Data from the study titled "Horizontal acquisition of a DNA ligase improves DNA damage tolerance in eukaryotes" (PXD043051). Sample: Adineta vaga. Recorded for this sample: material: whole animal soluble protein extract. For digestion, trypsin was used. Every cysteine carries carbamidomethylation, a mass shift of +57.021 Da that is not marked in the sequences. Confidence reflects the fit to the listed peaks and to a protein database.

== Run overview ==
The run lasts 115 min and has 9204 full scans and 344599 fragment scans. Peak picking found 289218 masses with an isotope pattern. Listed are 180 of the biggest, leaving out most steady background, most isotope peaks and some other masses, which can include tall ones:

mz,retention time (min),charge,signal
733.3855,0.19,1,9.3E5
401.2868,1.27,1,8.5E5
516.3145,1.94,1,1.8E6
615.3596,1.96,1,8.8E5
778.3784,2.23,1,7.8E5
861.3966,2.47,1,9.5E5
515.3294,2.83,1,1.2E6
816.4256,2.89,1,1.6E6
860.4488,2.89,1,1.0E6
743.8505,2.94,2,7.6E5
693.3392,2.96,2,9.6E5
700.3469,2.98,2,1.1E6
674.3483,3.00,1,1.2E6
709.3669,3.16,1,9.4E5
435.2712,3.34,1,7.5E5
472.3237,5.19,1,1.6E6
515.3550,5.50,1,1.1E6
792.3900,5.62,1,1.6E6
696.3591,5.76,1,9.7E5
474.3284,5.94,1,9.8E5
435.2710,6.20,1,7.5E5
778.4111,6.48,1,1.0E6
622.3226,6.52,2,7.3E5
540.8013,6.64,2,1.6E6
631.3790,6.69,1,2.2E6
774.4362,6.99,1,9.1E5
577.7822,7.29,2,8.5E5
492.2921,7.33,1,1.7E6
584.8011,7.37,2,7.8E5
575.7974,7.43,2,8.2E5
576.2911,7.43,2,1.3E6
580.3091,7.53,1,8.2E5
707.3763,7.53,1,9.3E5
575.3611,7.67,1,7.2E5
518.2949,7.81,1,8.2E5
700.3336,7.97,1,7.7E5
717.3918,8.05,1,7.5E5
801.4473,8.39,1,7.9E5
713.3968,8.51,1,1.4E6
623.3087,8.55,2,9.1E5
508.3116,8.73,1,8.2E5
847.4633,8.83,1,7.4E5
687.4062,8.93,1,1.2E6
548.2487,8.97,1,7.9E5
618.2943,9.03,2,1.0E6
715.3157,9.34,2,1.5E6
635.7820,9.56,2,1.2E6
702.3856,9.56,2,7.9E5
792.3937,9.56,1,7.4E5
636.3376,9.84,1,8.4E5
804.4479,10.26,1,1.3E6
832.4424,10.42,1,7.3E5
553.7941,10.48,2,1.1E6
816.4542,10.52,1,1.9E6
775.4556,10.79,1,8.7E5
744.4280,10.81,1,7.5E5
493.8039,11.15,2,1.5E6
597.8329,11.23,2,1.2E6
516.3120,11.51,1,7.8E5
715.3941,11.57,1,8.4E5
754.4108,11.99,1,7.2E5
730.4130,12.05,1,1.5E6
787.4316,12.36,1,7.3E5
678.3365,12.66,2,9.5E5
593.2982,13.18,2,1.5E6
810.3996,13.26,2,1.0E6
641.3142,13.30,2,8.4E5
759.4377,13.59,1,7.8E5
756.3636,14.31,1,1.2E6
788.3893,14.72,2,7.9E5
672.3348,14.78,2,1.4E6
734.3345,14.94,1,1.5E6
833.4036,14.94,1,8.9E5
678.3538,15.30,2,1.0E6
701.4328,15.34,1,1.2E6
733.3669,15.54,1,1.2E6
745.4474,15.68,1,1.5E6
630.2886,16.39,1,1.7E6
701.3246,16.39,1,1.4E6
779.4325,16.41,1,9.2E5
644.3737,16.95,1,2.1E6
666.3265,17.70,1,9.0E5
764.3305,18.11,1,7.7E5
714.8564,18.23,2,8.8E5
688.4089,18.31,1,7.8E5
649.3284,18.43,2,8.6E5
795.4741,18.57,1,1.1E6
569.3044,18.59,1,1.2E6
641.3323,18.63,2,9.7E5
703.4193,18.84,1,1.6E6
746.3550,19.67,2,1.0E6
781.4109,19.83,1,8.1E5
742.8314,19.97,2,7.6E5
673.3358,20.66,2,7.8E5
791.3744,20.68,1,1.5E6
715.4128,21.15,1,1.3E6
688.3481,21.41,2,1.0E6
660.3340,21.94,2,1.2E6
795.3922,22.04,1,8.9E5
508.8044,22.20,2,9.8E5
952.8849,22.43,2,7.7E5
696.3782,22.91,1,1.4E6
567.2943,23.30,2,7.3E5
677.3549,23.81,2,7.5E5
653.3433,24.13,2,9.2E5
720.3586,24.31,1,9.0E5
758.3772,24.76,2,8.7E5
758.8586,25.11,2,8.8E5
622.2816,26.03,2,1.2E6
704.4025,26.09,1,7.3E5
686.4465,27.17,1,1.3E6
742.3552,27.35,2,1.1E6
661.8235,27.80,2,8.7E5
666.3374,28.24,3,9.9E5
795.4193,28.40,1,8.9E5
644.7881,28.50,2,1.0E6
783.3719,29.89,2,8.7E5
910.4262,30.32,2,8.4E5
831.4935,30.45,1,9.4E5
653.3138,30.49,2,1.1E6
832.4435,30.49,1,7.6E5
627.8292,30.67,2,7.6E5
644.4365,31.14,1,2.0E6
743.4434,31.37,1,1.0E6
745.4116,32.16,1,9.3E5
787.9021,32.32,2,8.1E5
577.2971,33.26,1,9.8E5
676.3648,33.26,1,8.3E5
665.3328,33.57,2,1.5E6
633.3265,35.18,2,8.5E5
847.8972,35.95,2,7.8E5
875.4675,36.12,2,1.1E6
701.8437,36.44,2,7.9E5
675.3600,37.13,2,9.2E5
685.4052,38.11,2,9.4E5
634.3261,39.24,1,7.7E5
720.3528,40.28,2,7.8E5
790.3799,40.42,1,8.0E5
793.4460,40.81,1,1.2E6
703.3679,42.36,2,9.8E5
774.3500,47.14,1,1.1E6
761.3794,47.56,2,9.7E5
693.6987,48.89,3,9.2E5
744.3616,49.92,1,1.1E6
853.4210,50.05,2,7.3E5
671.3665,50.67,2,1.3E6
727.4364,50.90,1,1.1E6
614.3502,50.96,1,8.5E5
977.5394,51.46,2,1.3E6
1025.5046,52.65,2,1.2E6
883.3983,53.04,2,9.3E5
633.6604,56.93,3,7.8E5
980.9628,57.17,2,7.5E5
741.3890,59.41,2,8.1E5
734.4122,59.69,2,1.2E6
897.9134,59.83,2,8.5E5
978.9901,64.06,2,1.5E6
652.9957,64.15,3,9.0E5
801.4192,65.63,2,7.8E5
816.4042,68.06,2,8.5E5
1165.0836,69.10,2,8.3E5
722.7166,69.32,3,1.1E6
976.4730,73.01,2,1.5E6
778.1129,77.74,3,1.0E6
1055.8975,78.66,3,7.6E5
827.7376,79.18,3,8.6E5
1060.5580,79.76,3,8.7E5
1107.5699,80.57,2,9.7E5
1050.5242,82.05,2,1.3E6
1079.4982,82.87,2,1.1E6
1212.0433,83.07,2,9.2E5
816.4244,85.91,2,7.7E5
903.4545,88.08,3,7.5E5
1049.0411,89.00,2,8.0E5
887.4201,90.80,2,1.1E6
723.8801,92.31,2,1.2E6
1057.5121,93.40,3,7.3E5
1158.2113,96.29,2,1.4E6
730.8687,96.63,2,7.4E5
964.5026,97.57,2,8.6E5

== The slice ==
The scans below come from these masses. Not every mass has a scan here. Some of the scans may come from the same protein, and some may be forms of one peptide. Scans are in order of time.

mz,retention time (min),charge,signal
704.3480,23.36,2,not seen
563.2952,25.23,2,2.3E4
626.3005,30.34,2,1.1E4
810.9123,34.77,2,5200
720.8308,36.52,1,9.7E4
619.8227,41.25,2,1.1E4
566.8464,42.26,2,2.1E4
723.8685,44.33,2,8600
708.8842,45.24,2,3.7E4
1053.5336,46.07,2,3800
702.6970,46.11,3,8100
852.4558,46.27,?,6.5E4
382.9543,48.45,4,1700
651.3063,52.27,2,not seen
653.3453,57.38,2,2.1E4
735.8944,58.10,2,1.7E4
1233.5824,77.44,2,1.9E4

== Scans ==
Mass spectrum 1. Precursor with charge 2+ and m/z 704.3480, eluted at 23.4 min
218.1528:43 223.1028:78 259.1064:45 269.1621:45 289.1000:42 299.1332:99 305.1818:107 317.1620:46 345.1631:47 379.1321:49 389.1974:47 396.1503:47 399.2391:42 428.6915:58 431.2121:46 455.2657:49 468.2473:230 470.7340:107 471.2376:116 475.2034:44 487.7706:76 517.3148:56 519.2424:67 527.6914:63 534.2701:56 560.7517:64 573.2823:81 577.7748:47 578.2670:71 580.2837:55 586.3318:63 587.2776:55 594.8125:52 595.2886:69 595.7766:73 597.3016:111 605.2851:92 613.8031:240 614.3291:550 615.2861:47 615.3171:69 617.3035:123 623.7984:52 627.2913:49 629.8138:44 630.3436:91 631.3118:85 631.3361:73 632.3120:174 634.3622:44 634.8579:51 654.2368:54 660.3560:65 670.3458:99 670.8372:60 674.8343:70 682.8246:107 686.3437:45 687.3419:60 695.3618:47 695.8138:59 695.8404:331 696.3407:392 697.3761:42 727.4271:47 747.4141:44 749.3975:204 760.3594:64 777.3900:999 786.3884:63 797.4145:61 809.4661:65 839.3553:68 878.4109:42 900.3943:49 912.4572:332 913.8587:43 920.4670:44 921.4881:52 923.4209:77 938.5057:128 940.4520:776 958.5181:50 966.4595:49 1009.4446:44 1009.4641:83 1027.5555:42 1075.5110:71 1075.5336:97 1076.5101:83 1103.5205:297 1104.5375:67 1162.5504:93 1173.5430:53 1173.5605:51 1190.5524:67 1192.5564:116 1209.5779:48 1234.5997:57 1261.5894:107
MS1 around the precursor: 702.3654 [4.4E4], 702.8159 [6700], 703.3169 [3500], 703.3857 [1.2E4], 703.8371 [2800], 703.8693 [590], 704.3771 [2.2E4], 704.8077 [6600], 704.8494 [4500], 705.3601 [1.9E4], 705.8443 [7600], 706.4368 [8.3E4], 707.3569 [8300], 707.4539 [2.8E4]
Call: RLETNYYYSAK
Match confidence: 99%
Marked peaks: y2 = 218.1528, y3 = 305.1818, y4 = 468.2473, y5 = 631.3118, y8 = 1009.4641, b3 = 399.2391, b5 = 614.3291, b6 = 777.3900, b6++ = 389.1974, b7 = 940.4520, b7++ = 470.7340, b8 = 1103.5205, b9 = 1190.5524, b9++ = 595.7766, b10 = 1261.5894, y9-H2O++ = 560.7517, y10-H2O++ = 617.3035, b5-NH3 = 597.3016, b6-NH3 = 760.3594, b7-NH3 = 923.4209, b9-NH3 = 1173.5430, a5 = 586.3318, a6 = 749.3975, a7 = 912.4572, a9 = 1162.5504, parent-NH3++ = 695.8404, b7++ isotope = 471.2376, parent-NH3++ isotope = 696.3407

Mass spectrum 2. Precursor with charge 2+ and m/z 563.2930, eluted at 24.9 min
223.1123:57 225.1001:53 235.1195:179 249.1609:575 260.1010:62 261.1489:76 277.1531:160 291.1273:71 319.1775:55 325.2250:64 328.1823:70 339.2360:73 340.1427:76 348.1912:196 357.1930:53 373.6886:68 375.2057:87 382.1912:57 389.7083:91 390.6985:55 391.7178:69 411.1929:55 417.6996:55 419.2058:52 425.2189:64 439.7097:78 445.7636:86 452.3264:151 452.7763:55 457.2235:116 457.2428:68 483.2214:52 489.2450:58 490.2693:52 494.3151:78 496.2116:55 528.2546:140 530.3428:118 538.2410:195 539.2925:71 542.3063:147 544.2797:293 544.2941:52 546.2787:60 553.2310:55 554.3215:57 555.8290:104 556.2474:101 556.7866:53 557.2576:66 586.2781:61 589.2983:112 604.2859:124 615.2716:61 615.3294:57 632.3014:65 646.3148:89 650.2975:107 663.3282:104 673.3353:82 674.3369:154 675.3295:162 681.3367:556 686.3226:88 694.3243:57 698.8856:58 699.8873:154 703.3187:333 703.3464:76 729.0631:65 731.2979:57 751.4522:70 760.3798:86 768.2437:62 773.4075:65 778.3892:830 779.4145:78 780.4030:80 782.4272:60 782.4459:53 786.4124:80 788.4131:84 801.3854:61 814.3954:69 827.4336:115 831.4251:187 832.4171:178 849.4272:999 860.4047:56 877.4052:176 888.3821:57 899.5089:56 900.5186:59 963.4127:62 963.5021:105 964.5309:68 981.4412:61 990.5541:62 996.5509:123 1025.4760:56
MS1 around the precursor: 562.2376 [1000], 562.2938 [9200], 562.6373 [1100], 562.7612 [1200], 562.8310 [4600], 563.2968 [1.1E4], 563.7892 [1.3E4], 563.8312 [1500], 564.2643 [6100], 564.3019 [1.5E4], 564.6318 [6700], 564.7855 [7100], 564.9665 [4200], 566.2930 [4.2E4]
Call: YIAPHSYFK
Match confidence: 98%
Marked peaks: y3 = 457.2428, y4 = 544.2797, y5 = 681.3367, y6 = 778.3892, y7 = 849.4272, y7++ = 425.2189, b2 = 277.1531, b3 = 348.1912, y5-H2O = 663.3282, y6-H2O = 760.3798, y7-H2O = 831.4251, b7-H2O = 814.3954, a2 = 249.1609

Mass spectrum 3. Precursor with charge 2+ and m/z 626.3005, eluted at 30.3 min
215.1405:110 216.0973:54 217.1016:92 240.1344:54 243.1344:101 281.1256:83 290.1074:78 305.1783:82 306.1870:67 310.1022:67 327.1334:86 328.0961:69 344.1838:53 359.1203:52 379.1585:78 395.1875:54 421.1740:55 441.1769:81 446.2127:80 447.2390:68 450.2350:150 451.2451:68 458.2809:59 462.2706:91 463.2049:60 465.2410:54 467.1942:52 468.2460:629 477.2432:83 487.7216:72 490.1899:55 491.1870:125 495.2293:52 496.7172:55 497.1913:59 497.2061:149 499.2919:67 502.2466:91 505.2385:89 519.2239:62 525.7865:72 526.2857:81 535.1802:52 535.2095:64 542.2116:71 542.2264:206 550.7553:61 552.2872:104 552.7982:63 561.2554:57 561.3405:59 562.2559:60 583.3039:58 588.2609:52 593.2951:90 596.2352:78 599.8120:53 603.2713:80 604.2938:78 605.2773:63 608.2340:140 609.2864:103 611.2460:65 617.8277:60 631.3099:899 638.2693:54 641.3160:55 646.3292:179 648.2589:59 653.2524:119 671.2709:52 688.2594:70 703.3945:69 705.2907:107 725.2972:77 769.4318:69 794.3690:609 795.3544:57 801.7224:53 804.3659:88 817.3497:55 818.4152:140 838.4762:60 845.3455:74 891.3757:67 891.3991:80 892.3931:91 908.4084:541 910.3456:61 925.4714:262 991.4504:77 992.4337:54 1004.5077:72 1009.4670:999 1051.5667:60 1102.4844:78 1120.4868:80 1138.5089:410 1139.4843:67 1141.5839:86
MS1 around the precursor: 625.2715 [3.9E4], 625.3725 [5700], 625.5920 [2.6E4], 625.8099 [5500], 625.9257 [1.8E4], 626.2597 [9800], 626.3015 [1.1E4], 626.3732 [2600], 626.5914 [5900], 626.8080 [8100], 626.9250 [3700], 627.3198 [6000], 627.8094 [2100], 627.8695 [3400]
Against scan 1, this peptide measures about 156.09 Da lighter. The peaks in common include that scan's y3, y4, y5 and y8.
Call: LETNYYYSAK
Match confidence: 99%
Marked peaks: y3 = 305.1783, y4 = 468.2460, y5 = 631.3099, y6 = 794.3690, y7 = 908.4084, y8 = 1009.4670, y8++ = 505.2385, y9 = 1138.5089, b2 = 243.1344, b3 = 344.1838, y4-H2O = 450.2350, y7-NH3 = 891.3991, y8-H2O = 991.4504, y8-NH3 = 992.4337, y8-NH3++ = 496.7172, y9-H2O = 1120.4868, b5-H2O = 603.2713, a2 = 215.1405, int. TN = 216.0973, int. YY = 327.1334, int. NYY = 441.1769, int. TNYY = 542.2264

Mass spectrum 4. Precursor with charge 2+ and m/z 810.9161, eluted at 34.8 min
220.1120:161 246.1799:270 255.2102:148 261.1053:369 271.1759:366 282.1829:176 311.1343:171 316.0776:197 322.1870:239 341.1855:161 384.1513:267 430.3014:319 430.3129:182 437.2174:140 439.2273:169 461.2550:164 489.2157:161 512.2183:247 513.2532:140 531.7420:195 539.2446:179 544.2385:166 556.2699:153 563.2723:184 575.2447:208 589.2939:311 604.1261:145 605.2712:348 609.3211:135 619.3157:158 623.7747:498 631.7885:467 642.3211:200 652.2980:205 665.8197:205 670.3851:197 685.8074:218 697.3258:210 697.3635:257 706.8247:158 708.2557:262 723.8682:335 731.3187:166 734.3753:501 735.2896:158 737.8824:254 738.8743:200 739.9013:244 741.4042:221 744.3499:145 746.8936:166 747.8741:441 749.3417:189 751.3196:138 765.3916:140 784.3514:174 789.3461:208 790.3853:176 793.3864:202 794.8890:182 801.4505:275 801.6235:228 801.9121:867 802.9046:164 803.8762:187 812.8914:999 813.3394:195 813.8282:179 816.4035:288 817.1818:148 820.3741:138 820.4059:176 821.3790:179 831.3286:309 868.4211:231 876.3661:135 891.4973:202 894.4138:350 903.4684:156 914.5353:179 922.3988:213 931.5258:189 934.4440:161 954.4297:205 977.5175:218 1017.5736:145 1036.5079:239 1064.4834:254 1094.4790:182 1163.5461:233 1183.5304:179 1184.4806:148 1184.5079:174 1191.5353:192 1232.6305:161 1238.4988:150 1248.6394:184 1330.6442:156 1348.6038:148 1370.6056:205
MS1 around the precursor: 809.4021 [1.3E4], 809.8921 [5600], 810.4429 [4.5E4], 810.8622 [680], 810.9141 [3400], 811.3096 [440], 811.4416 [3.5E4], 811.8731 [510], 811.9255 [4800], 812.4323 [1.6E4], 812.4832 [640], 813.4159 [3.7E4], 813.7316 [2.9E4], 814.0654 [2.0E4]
Call: EREEYLNQEALVK
Match confidence: 98%
Marked peaks: y2 = 246.1799, y4 = 430.3014, y7 = 801.4505, y8 = 914.5353, b4 = 544.2385, b6 = 820.3741, b7 = 934.4440, b8++ = 531.7420, b9 = 1191.5353, b10++ = 631.7885, y6-NH3 = 670.3851, y12-NH3++ = 737.8824, parent-H2O++ = 801.9121

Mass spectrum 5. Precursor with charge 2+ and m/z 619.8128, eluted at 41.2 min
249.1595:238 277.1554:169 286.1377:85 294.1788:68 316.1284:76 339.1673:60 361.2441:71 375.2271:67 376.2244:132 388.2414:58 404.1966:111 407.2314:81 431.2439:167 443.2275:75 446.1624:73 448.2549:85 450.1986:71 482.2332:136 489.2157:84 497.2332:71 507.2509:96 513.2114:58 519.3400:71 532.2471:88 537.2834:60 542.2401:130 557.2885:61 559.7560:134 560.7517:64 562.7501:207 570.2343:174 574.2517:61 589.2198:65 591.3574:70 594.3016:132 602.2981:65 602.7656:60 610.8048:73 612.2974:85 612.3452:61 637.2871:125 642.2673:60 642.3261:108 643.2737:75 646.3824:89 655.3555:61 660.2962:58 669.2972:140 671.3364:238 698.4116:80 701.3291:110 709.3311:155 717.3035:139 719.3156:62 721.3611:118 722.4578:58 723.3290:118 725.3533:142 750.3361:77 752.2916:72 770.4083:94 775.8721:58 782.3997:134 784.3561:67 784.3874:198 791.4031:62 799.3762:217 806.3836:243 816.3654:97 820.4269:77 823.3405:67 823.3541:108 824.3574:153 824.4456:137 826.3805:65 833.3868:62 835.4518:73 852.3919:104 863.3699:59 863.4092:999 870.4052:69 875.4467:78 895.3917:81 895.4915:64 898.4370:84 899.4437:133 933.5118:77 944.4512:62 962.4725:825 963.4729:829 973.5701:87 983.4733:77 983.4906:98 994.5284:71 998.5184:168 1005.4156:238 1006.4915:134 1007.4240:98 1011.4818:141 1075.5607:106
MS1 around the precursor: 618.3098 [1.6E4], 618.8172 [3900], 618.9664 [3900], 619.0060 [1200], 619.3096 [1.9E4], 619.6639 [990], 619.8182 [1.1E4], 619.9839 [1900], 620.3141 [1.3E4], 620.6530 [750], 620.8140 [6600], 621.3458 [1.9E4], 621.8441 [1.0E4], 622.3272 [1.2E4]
Call: YLVGPDYHFK
Match confidence: 99%
Marked peaks: y2 = 294.1788, y3 = 431.2439, y4 = 594.3016, y5 = 709.3311, y6 = 806.3836, y7 = 863.4092, y8 = 962.4725, y9 = 1075.5607, b2 = 277.1554, b3 = 376.2244, y8-H2O = 944.4512, a2 = 249.1595, parent-H2O++ = 610.8048, int. PDYH = 513.2114, y8 isotope = 963.4729

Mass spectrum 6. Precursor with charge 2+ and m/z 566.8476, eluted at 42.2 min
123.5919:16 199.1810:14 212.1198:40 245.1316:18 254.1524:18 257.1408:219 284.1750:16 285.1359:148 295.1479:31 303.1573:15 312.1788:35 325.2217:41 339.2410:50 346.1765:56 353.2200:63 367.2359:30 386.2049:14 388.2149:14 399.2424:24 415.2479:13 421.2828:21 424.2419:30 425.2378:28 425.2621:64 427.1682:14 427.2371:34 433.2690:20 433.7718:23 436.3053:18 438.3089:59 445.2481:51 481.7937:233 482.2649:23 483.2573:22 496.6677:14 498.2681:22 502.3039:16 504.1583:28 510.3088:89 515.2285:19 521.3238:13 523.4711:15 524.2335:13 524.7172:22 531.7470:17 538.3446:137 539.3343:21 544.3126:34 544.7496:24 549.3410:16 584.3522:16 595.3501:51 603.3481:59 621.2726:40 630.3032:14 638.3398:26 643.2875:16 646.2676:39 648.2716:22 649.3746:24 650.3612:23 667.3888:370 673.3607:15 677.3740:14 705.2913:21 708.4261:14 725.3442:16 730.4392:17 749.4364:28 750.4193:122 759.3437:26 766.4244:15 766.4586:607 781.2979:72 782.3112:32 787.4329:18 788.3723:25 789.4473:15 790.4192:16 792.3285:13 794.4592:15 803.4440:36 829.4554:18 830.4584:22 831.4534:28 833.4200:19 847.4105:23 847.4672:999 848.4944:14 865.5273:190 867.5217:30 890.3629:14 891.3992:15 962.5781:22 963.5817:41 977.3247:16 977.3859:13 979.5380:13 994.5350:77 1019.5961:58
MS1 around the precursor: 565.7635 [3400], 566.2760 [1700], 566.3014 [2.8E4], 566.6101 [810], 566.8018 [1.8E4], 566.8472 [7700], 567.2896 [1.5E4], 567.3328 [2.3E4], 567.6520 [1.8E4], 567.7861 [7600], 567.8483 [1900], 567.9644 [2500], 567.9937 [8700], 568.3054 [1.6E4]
Call: LGPVVEIIHR
Match confidence: 99%
Marked peaks: y2 = 312.1788, y3 = 425.2621, y4 = 538.3446, y5 = 667.3888, y6 = 766.4586, y7 = 865.5273, y7++ = 433.2690, y8 = 962.5781, y8++ = 481.7937, y9 = 1019.5961, y9++ = 510.3088, b4 = 367.2359, b6 = 595.3501, b7 = 708.4261, y2-NH3 = 295.1479, y4-NH3 = 521.3238, y5-H2O = 649.3746, y5-NH3 = 650.3612, y6-NH3 = 749.4364, y7-NH3 = 848.4944, a4 = 339.2410, int. GPV = 254.1524, int. GPVV = 353.2200, int. PVVE = 425.2378
Probably mixed in: HFPFTVIDR (2+), giving b2 = 285.1359, y5 = 603.3481, b5 = 630.3032, y6 = 750.4193, y7 = 847.4672, y8 = 994.5350

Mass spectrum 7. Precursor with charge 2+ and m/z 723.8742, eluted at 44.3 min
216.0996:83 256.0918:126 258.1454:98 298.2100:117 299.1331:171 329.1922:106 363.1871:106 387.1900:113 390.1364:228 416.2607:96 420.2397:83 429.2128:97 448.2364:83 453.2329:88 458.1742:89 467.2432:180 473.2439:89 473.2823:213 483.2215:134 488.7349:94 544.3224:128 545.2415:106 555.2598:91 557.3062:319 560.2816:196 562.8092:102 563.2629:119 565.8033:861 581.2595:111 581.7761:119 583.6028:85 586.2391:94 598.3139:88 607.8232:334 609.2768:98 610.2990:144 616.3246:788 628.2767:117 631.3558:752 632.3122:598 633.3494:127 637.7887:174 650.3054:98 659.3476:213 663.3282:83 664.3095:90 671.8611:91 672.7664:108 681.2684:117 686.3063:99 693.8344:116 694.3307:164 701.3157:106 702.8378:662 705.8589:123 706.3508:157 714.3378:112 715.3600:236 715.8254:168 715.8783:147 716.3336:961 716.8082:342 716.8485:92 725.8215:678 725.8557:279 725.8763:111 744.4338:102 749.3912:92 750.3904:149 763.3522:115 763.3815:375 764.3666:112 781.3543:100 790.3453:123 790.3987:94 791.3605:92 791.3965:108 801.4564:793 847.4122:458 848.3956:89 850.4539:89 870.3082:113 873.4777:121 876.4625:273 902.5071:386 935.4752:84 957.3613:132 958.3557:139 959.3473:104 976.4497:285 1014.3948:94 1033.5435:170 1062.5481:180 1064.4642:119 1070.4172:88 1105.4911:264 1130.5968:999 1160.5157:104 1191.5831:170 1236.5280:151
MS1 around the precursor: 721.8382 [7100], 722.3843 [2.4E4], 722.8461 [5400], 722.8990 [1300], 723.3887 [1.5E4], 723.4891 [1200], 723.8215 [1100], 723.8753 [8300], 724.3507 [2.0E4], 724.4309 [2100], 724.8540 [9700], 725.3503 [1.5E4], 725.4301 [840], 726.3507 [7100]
Call: NTTPMTGISAGLGGR[Methyl]
Match confidence: 85%
Marked peaks: y4 = 416.2607, y5 = 473.2823, y6 = 544.3224, y7 = 631.3558, y8 = 744.4338, y9 = 801.4564, y10 = 902.5071, y11 = 1033.5435, y12 = 1130.5968, y12++ = 565.8033, y13++ = 616.3246, b2 = 216.0996, b5 = 545.2415, b3-H2O = 299.1331, b6-H2O = 628.2767, parent-NH3++ = 715.3600, int. GIS = 258.1454

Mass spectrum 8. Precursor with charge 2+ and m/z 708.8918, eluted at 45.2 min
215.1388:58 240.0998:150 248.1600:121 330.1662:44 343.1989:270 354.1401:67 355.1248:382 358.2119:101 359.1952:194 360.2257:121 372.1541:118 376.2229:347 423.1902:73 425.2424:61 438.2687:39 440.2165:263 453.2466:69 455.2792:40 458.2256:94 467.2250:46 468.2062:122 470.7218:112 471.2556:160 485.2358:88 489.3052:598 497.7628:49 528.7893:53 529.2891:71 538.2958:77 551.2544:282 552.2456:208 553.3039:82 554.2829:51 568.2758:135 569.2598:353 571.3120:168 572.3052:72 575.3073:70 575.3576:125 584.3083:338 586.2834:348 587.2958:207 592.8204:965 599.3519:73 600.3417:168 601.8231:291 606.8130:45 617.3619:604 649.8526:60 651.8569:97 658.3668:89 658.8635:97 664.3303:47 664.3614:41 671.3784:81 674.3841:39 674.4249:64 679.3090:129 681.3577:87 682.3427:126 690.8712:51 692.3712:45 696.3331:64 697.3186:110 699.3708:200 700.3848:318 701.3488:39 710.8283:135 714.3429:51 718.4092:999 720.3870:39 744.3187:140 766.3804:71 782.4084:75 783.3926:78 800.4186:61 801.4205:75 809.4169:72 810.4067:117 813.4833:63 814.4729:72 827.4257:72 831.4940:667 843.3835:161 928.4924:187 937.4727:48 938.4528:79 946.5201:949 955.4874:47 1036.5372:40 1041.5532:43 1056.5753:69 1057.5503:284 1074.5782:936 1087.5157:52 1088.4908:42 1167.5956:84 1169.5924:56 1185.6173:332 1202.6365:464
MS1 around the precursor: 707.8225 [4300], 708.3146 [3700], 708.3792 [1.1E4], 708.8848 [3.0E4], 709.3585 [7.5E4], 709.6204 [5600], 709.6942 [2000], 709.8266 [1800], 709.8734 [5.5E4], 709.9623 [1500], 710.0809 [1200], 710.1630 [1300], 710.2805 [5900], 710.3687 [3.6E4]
Call: QITENITKDINK
Match confidence: 80%
Marked peaks: y5 = 617.3619, y6 = 718.4092, y7 = 831.4940, y9 = 1074.5782, b3 = 343.1989, b5 = 586.2834, b6 = 699.3708, b7 = 800.4186, y4-H2O = 471.2556, y5-H2O = 599.3519, y5-NH3 = 600.3417, y7-H2O = 813.4833, y7-NH3 = 814.4729, y9-H2O = 1056.5753, y9-NH3 = 1057.5503, y9-H2O++ = 528.7893, b5-H2O = 568.2758, b5-NH3 = 569.2598, b6-H2O = 681.3577, b6-NH3 = 682.3427, b7-H2O = 782.4084, b7-NH3 = 783.3926, int. ITEN = 458.2256
Probably mixed in: DVEREDVPFIAK (2+), giving y5 = 575.3576, y6 = 674.4249, b6 = 744.3187, b7 = 843.3835

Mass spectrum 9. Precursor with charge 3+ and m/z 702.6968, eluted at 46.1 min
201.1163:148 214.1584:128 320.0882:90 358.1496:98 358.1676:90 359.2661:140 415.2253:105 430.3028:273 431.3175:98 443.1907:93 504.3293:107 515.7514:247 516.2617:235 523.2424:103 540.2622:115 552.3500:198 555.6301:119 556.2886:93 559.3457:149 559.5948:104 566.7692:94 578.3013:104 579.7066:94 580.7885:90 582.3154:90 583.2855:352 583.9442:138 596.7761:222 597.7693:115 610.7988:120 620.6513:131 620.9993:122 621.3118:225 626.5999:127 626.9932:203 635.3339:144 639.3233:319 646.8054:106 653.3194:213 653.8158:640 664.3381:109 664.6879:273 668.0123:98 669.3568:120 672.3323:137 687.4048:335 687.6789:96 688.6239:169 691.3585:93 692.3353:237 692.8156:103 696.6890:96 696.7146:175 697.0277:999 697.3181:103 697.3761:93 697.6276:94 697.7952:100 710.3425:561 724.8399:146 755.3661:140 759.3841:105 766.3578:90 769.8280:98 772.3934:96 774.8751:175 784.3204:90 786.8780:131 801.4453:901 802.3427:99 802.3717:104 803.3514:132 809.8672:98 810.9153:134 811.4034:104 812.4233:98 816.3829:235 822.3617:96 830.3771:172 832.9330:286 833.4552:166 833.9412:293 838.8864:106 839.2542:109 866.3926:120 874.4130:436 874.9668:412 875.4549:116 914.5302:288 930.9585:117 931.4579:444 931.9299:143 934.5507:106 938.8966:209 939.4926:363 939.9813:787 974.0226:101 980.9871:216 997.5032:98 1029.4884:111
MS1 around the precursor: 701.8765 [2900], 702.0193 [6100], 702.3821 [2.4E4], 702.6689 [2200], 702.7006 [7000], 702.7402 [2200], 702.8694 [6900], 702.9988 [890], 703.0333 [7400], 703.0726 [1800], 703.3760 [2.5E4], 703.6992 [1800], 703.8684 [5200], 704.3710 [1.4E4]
Against scan 4, this peptide measures about 485.25 Da heavier. The peaks in common include scan 4's y4, y7 and y8. Shifted by that mass, divided by the ion's charge: scan 4's b4 to 1029.4884 (b8 here), b10++ to 874.4130 (b14++ here).
Call: DLEKEREEYLNQEALVK
Match confidence: 99%
Marked peaks: y3 = 359.2661, y4 = 430.3028, y5 = 559.3457, y6 = 687.4048, y7 = 801.4453, y8 = 914.5302, y13++ = 810.9153, y14++ = 874.9668, y15++ = 939.4926, b3 = 358.1676, b8 = 1029.4884, b9++ = 596.7761, b10++ = 653.3194, b11++ = 710.3425, b13++ = 838.8864, b14++ = 874.4130, b15++ = 930.9585, b13-NH3++ = 830.3771, parent-H2O+++ = 696.6890, parent-NH3+++ = 697.0277, int. NQEA = 443.1907

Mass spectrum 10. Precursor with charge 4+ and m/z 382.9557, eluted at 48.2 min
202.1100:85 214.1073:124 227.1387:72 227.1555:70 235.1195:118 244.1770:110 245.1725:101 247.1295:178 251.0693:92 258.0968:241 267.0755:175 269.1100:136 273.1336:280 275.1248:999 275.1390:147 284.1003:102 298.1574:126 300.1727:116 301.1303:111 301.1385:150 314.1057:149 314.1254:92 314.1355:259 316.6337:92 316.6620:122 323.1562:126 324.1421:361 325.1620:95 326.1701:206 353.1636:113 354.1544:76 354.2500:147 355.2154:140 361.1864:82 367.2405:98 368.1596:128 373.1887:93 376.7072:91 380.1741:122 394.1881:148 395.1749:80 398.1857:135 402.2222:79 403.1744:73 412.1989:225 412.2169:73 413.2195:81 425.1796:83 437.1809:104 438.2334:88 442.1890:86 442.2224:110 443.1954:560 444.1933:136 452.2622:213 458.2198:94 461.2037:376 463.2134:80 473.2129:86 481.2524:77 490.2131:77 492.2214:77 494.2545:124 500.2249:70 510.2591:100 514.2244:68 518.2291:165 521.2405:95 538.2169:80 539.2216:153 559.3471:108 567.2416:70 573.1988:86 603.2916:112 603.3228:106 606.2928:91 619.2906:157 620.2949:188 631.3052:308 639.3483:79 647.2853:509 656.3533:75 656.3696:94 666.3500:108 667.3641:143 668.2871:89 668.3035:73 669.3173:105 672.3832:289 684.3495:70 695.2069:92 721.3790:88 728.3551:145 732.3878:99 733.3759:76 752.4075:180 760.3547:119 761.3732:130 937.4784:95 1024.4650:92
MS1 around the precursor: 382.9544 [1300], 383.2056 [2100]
Call: none found

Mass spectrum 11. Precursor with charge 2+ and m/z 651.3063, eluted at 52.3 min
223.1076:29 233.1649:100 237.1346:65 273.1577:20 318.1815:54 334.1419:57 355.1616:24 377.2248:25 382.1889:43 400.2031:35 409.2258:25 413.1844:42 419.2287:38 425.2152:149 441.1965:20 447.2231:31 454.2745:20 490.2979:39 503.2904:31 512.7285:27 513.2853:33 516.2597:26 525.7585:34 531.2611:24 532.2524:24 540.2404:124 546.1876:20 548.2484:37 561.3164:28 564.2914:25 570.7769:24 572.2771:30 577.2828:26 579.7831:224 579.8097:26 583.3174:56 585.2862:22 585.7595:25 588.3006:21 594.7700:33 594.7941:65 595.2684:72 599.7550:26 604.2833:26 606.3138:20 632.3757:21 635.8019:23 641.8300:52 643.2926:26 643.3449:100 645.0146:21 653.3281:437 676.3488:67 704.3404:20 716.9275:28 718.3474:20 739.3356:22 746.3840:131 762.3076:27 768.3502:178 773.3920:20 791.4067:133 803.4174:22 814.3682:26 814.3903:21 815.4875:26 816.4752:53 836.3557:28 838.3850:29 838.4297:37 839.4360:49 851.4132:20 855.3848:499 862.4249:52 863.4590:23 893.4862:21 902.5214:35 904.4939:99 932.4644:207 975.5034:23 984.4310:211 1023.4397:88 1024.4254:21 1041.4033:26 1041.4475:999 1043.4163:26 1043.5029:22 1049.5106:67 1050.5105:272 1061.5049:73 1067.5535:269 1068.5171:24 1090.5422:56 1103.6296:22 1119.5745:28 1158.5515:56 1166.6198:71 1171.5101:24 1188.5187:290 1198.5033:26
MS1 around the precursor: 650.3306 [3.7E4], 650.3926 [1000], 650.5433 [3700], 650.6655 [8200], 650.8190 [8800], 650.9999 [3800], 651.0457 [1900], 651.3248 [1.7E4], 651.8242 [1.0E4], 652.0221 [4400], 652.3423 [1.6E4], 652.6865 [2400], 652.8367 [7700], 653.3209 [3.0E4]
Call: LFGESDIDSYR
Match confidence: 99%
Marked peaks: y3 = 425.2152, y4 = 540.2404, y5 = 653.3281, y6 = 768.3502, y7 = 855.3848, y8 = 984.4310, y9 = 1041.4475, y10 = 1188.5187, y10++ = 594.7700, b3 = 318.1815, b4 = 447.2231, y9-H2O = 1023.4397, y9-NH3 = 1024.4254, y10-H2O++ = 585.7595, a2 = 233.1649, a4 = 419.2287, int. FGE = 334.1419

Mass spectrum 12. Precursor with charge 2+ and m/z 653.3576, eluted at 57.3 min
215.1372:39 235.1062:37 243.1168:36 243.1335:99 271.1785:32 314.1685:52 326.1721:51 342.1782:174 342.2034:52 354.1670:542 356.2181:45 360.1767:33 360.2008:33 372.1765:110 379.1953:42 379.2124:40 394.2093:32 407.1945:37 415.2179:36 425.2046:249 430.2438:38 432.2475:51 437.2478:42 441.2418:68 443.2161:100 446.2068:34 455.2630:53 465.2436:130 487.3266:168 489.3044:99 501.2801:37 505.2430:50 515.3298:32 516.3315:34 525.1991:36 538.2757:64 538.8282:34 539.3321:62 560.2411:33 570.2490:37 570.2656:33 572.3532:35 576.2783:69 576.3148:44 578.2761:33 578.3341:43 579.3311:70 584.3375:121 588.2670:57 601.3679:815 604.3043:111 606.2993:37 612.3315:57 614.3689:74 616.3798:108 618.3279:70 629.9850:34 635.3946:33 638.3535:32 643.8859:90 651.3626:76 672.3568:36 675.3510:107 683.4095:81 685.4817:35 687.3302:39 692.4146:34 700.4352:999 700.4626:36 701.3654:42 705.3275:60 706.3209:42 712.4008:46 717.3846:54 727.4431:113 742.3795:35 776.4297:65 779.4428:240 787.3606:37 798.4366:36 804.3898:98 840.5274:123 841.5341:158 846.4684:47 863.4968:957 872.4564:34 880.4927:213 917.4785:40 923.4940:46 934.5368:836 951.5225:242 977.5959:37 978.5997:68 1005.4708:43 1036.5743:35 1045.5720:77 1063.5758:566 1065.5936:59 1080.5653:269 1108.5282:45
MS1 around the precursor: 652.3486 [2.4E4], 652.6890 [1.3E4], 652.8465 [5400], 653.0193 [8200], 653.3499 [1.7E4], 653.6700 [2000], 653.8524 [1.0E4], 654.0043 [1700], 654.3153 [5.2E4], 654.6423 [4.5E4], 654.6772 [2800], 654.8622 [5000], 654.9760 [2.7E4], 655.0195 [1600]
Call: ELEAYVNQVIK
Match confidence: 99%
Marked peaks: y4 = 487.3266, y5 = 601.3679, y6 = 700.4352, y7 = 863.4968, y7++ = 432.2475, y8 = 934.5368, y9 = 1063.5758, b2 = 243.1335, b3 = 372.1765, b4 = 443.2161, y5-NH3 = 584.3375, y6-NH3 = 683.4095, y6-NH3++ = 342.2034, y7-NH3 = 846.4684, y9-H2O = 1045.5720, b3-H2O = 354.1670, b4-H2O = 425.2046, b5-H2O = 588.2670, b6-H2O = 687.3302, a2 = 215.1372, a4 = 415.2179, int. AY = 235.1062, int. LEA = 314.1685, int. VNQ = 342.1782, int. NQVI = 455.2630, int. YVNQ = 505.2430

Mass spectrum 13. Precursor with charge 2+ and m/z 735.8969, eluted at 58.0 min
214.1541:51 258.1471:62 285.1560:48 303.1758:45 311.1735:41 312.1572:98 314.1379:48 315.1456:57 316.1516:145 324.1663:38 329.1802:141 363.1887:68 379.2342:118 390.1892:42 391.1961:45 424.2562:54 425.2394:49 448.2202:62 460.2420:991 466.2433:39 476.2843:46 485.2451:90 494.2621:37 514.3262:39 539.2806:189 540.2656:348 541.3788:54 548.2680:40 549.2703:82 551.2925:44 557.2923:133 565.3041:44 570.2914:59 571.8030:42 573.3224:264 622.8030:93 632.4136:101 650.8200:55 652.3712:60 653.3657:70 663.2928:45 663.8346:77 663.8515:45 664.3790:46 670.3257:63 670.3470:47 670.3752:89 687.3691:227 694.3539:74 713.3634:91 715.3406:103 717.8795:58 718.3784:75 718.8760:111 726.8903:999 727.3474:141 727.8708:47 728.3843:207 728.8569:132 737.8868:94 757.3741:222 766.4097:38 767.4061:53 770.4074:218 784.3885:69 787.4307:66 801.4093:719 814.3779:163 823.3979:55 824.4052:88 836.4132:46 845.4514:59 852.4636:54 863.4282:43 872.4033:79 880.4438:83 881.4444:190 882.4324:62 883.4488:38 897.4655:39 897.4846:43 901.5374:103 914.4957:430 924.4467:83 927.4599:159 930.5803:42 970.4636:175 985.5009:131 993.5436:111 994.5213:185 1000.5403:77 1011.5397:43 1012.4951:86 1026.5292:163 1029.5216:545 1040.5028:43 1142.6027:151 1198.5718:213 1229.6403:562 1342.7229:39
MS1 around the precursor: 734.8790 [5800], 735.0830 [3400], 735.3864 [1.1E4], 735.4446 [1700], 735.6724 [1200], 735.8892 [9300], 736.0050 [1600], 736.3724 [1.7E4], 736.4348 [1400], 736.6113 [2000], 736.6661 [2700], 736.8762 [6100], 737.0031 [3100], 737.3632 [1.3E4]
Call: QLSLDINNLPSEK
Match confidence: 99%
Marked peaks: y3 = 363.1887, y4 = 460.2420, y5 = 573.3224, y6 = 687.3691, y7 = 801.4093, y8 = 914.4957, y9 = 1029.5216, y10 = 1142.6027, y10++ = 571.8030, y11 = 1229.6403, y12 = 1342.7229, b3 = 329.1802, b5 = 557.2923, b6 = 670.3752, b9 = 1011.5397, y2-H2O = 258.1471, y6-NH3 = 670.3470, y7-NH3 = 784.3885, y8-NH3 = 897.4655, y9-NH3 = 1012.4951, b3-H2O = 311.1735, b3-NH3 = 312.1572, b4-H2O = 424.2562, b4-NH3 = 425.2394, b5-H2O = 539.2806, b5-NH3 = 540.2656, b6-H2O = 652.3712, b7-H2O = 766.4097, b7-NH3 = 767.4061, b8-H2O = 880.4438, b8-NH3 = 881.4444, b9-H2O = 993.5436, b9-NH3 = 994.5213, a2 = 214.1541, parent-H2O++ = 726.8903, int. SLD = 316.1516

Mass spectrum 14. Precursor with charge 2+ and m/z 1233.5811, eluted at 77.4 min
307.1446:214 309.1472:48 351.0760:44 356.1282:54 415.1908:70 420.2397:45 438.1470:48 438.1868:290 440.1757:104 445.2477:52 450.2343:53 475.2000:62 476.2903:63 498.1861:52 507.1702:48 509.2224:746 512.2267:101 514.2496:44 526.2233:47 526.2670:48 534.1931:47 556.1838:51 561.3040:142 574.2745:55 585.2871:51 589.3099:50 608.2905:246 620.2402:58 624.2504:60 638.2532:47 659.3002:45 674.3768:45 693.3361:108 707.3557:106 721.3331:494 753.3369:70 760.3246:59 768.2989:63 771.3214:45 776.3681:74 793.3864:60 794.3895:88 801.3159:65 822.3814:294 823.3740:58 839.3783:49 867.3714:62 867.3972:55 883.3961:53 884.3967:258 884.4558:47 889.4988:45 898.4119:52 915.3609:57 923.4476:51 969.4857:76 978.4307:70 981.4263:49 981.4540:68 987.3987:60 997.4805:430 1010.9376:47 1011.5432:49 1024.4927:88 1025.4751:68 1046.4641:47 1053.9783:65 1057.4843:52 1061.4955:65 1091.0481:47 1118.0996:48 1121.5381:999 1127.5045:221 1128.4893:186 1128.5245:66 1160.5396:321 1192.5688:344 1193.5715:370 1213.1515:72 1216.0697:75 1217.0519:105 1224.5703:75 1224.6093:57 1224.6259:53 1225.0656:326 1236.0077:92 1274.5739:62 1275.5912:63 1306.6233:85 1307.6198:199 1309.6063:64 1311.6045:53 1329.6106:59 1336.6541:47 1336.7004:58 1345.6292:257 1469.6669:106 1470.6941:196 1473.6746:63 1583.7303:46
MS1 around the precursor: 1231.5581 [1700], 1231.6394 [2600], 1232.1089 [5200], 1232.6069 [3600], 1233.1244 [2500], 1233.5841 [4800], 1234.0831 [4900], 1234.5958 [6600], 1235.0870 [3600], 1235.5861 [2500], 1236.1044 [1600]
Call: LVFSNCYLYNAPTTDVVAMCK
Match confidence: 99%
Marked peaks: y2 = 307.1446, y3 = 438.1868, y4 = 509.2224, y5 = 608.2905, y6 = 707.3557, y7 = 822.3814, y8 = 923.4476, y9 = 1024.4927, y10 = 1121.5381, y11 = 1192.5688, y12 = 1306.6233, y13 = 1469.6669, y18++ = 1053.9783, y19++ = 1127.5045, b5 = 561.3040, b6 = 721.3331, b7 = 884.3967, b8 = 997.4805, b9 = 1160.5396, b10 = 1274.5739, b11 = 1345.6292, b7-NH3 = 867.3714, a6 = 693.3361, a8 = 969.4857, parent-H2O++ = 1224.5703, parent-NH3++ = 1225.0656, int. NCY = 438.1470, int. PTTDV = 514.2496, y11 isotope = 1193.5715

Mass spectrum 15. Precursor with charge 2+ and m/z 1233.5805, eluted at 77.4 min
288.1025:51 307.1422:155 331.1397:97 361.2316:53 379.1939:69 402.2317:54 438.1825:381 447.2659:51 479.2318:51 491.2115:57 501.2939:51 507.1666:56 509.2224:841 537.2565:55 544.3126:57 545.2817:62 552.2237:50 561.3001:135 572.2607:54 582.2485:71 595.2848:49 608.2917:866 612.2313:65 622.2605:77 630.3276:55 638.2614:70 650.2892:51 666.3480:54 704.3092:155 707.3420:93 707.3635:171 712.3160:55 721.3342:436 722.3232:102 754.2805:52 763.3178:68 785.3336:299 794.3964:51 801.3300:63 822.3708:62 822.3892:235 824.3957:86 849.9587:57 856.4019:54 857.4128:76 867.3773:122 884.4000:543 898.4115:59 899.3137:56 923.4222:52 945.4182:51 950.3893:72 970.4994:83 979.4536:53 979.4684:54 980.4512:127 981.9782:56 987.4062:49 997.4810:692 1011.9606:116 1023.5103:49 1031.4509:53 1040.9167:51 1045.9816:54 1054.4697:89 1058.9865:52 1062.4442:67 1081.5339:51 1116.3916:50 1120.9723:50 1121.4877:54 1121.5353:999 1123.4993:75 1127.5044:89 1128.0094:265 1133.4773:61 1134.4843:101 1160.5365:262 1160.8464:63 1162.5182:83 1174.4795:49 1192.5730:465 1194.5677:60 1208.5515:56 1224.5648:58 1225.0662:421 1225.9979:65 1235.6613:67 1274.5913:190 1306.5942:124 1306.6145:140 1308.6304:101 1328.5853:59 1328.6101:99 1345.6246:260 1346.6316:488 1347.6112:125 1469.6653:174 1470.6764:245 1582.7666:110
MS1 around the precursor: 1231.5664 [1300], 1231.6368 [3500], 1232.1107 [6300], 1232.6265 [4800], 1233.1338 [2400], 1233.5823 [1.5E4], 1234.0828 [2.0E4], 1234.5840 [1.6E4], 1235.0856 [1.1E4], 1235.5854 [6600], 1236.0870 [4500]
The same precursor as scan 14 and at about the same time. Recurring here: that scan's y5, y6, y7, y10, y11, y12, y13 and y19++.
Call: LVFSNCYLYNAPTTDVVAMCK
Match confidence: 99%
Marked peaks: y2 = 307.1422, y3 = 438.1825, y4 = 509.2224, y5 = 608.2917, y6 = 707.3635, y7 = 822.3892, y8 = 923.4222, y10 = 1121.5353, y11 = 1192.5730, y12 = 1306.6145, y13 = 1469.6653, y14 = 1582.7666, y19++ = 1127.5044, b4 = 447.2659, b5 = 561.3001, b6 = 721.3342, b7 = 884.4000, b8 = 997.4810, b9 = 1160.5365, b10 = 1274.5913, b11 = 1345.6246, y4-H2O = 491.2115, b6-NH3 = 704.3092, b7-NH3 = 867.3773, b8-H2O = 979.4684, b8-NH3 = 980.4512, b11-NH3 = 1328.6101, a7 = 856.4019, parent-H2O++ = 1224.5648, parent-NH3++ = 1225.0662, y13 isotope = 1470.6764

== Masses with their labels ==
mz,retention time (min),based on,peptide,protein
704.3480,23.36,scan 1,RLETNYYYSAK,Bromodomain-containing protein 2 (A0A814DSQ7)
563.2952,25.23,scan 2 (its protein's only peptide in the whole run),YIAPHSYFK,NAD(+)--protein-arginine ADP-ribosyltransferase (A0A819LR53) (rests on one peptide)
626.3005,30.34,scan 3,LETNYYYSAK,Bromodomain-containing protein 2 (A0A814DSQ7)
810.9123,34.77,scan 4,EREEYLNQEALVK,Band 7 domain-containing protein (A0A813MYW0)
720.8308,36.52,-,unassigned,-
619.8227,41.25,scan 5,YLVGPDYHFK,Band 7 domain-containing protein (A0A813MYW0)
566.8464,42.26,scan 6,LGPVVEIIHR,Bromodomain-containing protein 2 (A0A814DSQ7)
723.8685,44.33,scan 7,NTTPMTGISAGLGGR[Methyl],Bromodomain-containing protein 2 (A0A814DSQ7)
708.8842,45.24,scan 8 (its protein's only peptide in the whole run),QITENITKDINK (uncertain),"NAD(P)(+)--arginine ADP-ribosyltransferase (A0A813WC55), if the peptide is right (rests on one peptide)"
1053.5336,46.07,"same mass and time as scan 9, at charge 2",DLEKEREEYLNQEALVK,Band 7 domain-containing protein (A0A813MYW0)
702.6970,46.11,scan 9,DLEKEREEYLNQEALVK,Band 7 domain-containing protein (A0A813MYW0)
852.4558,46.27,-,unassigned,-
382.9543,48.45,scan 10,unassigned,-
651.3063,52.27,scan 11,LFGESDIDSYR,Pre-mRNA-splicing factor 18 (A0A815GKL7)
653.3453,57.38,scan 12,ELEAYVNQVIK,Bromodomain-containing protein 2 (A0A814DSQ7)
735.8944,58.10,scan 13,QLSLDINNLPSEK,Bromodomain-containing protein 2 (A0A814DSQ7)
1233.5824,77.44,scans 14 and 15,LVFSNCYLYNAPTTDVVAMCK,a variant or close relative of Bromodomain-containing protein 2 (A0A814DSQ7)

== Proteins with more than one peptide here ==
- Scans 1, 3, 6, 7, 12, 13, 14 and 15: 7 peptides of Bromodomain-containing protein 2 (JYZ213_LOCUS13772, A0A814DSQ7, Adineta steineri) or of its close relatives.
- Scans 4, 5 and 9: 3 peptides of Band 7 domain-containing protein (JYZ213_LOCUS861, A0A813MYW0, Adineta steineri). These scans cover residues 65-74 and 236-252 of its 1531 residues.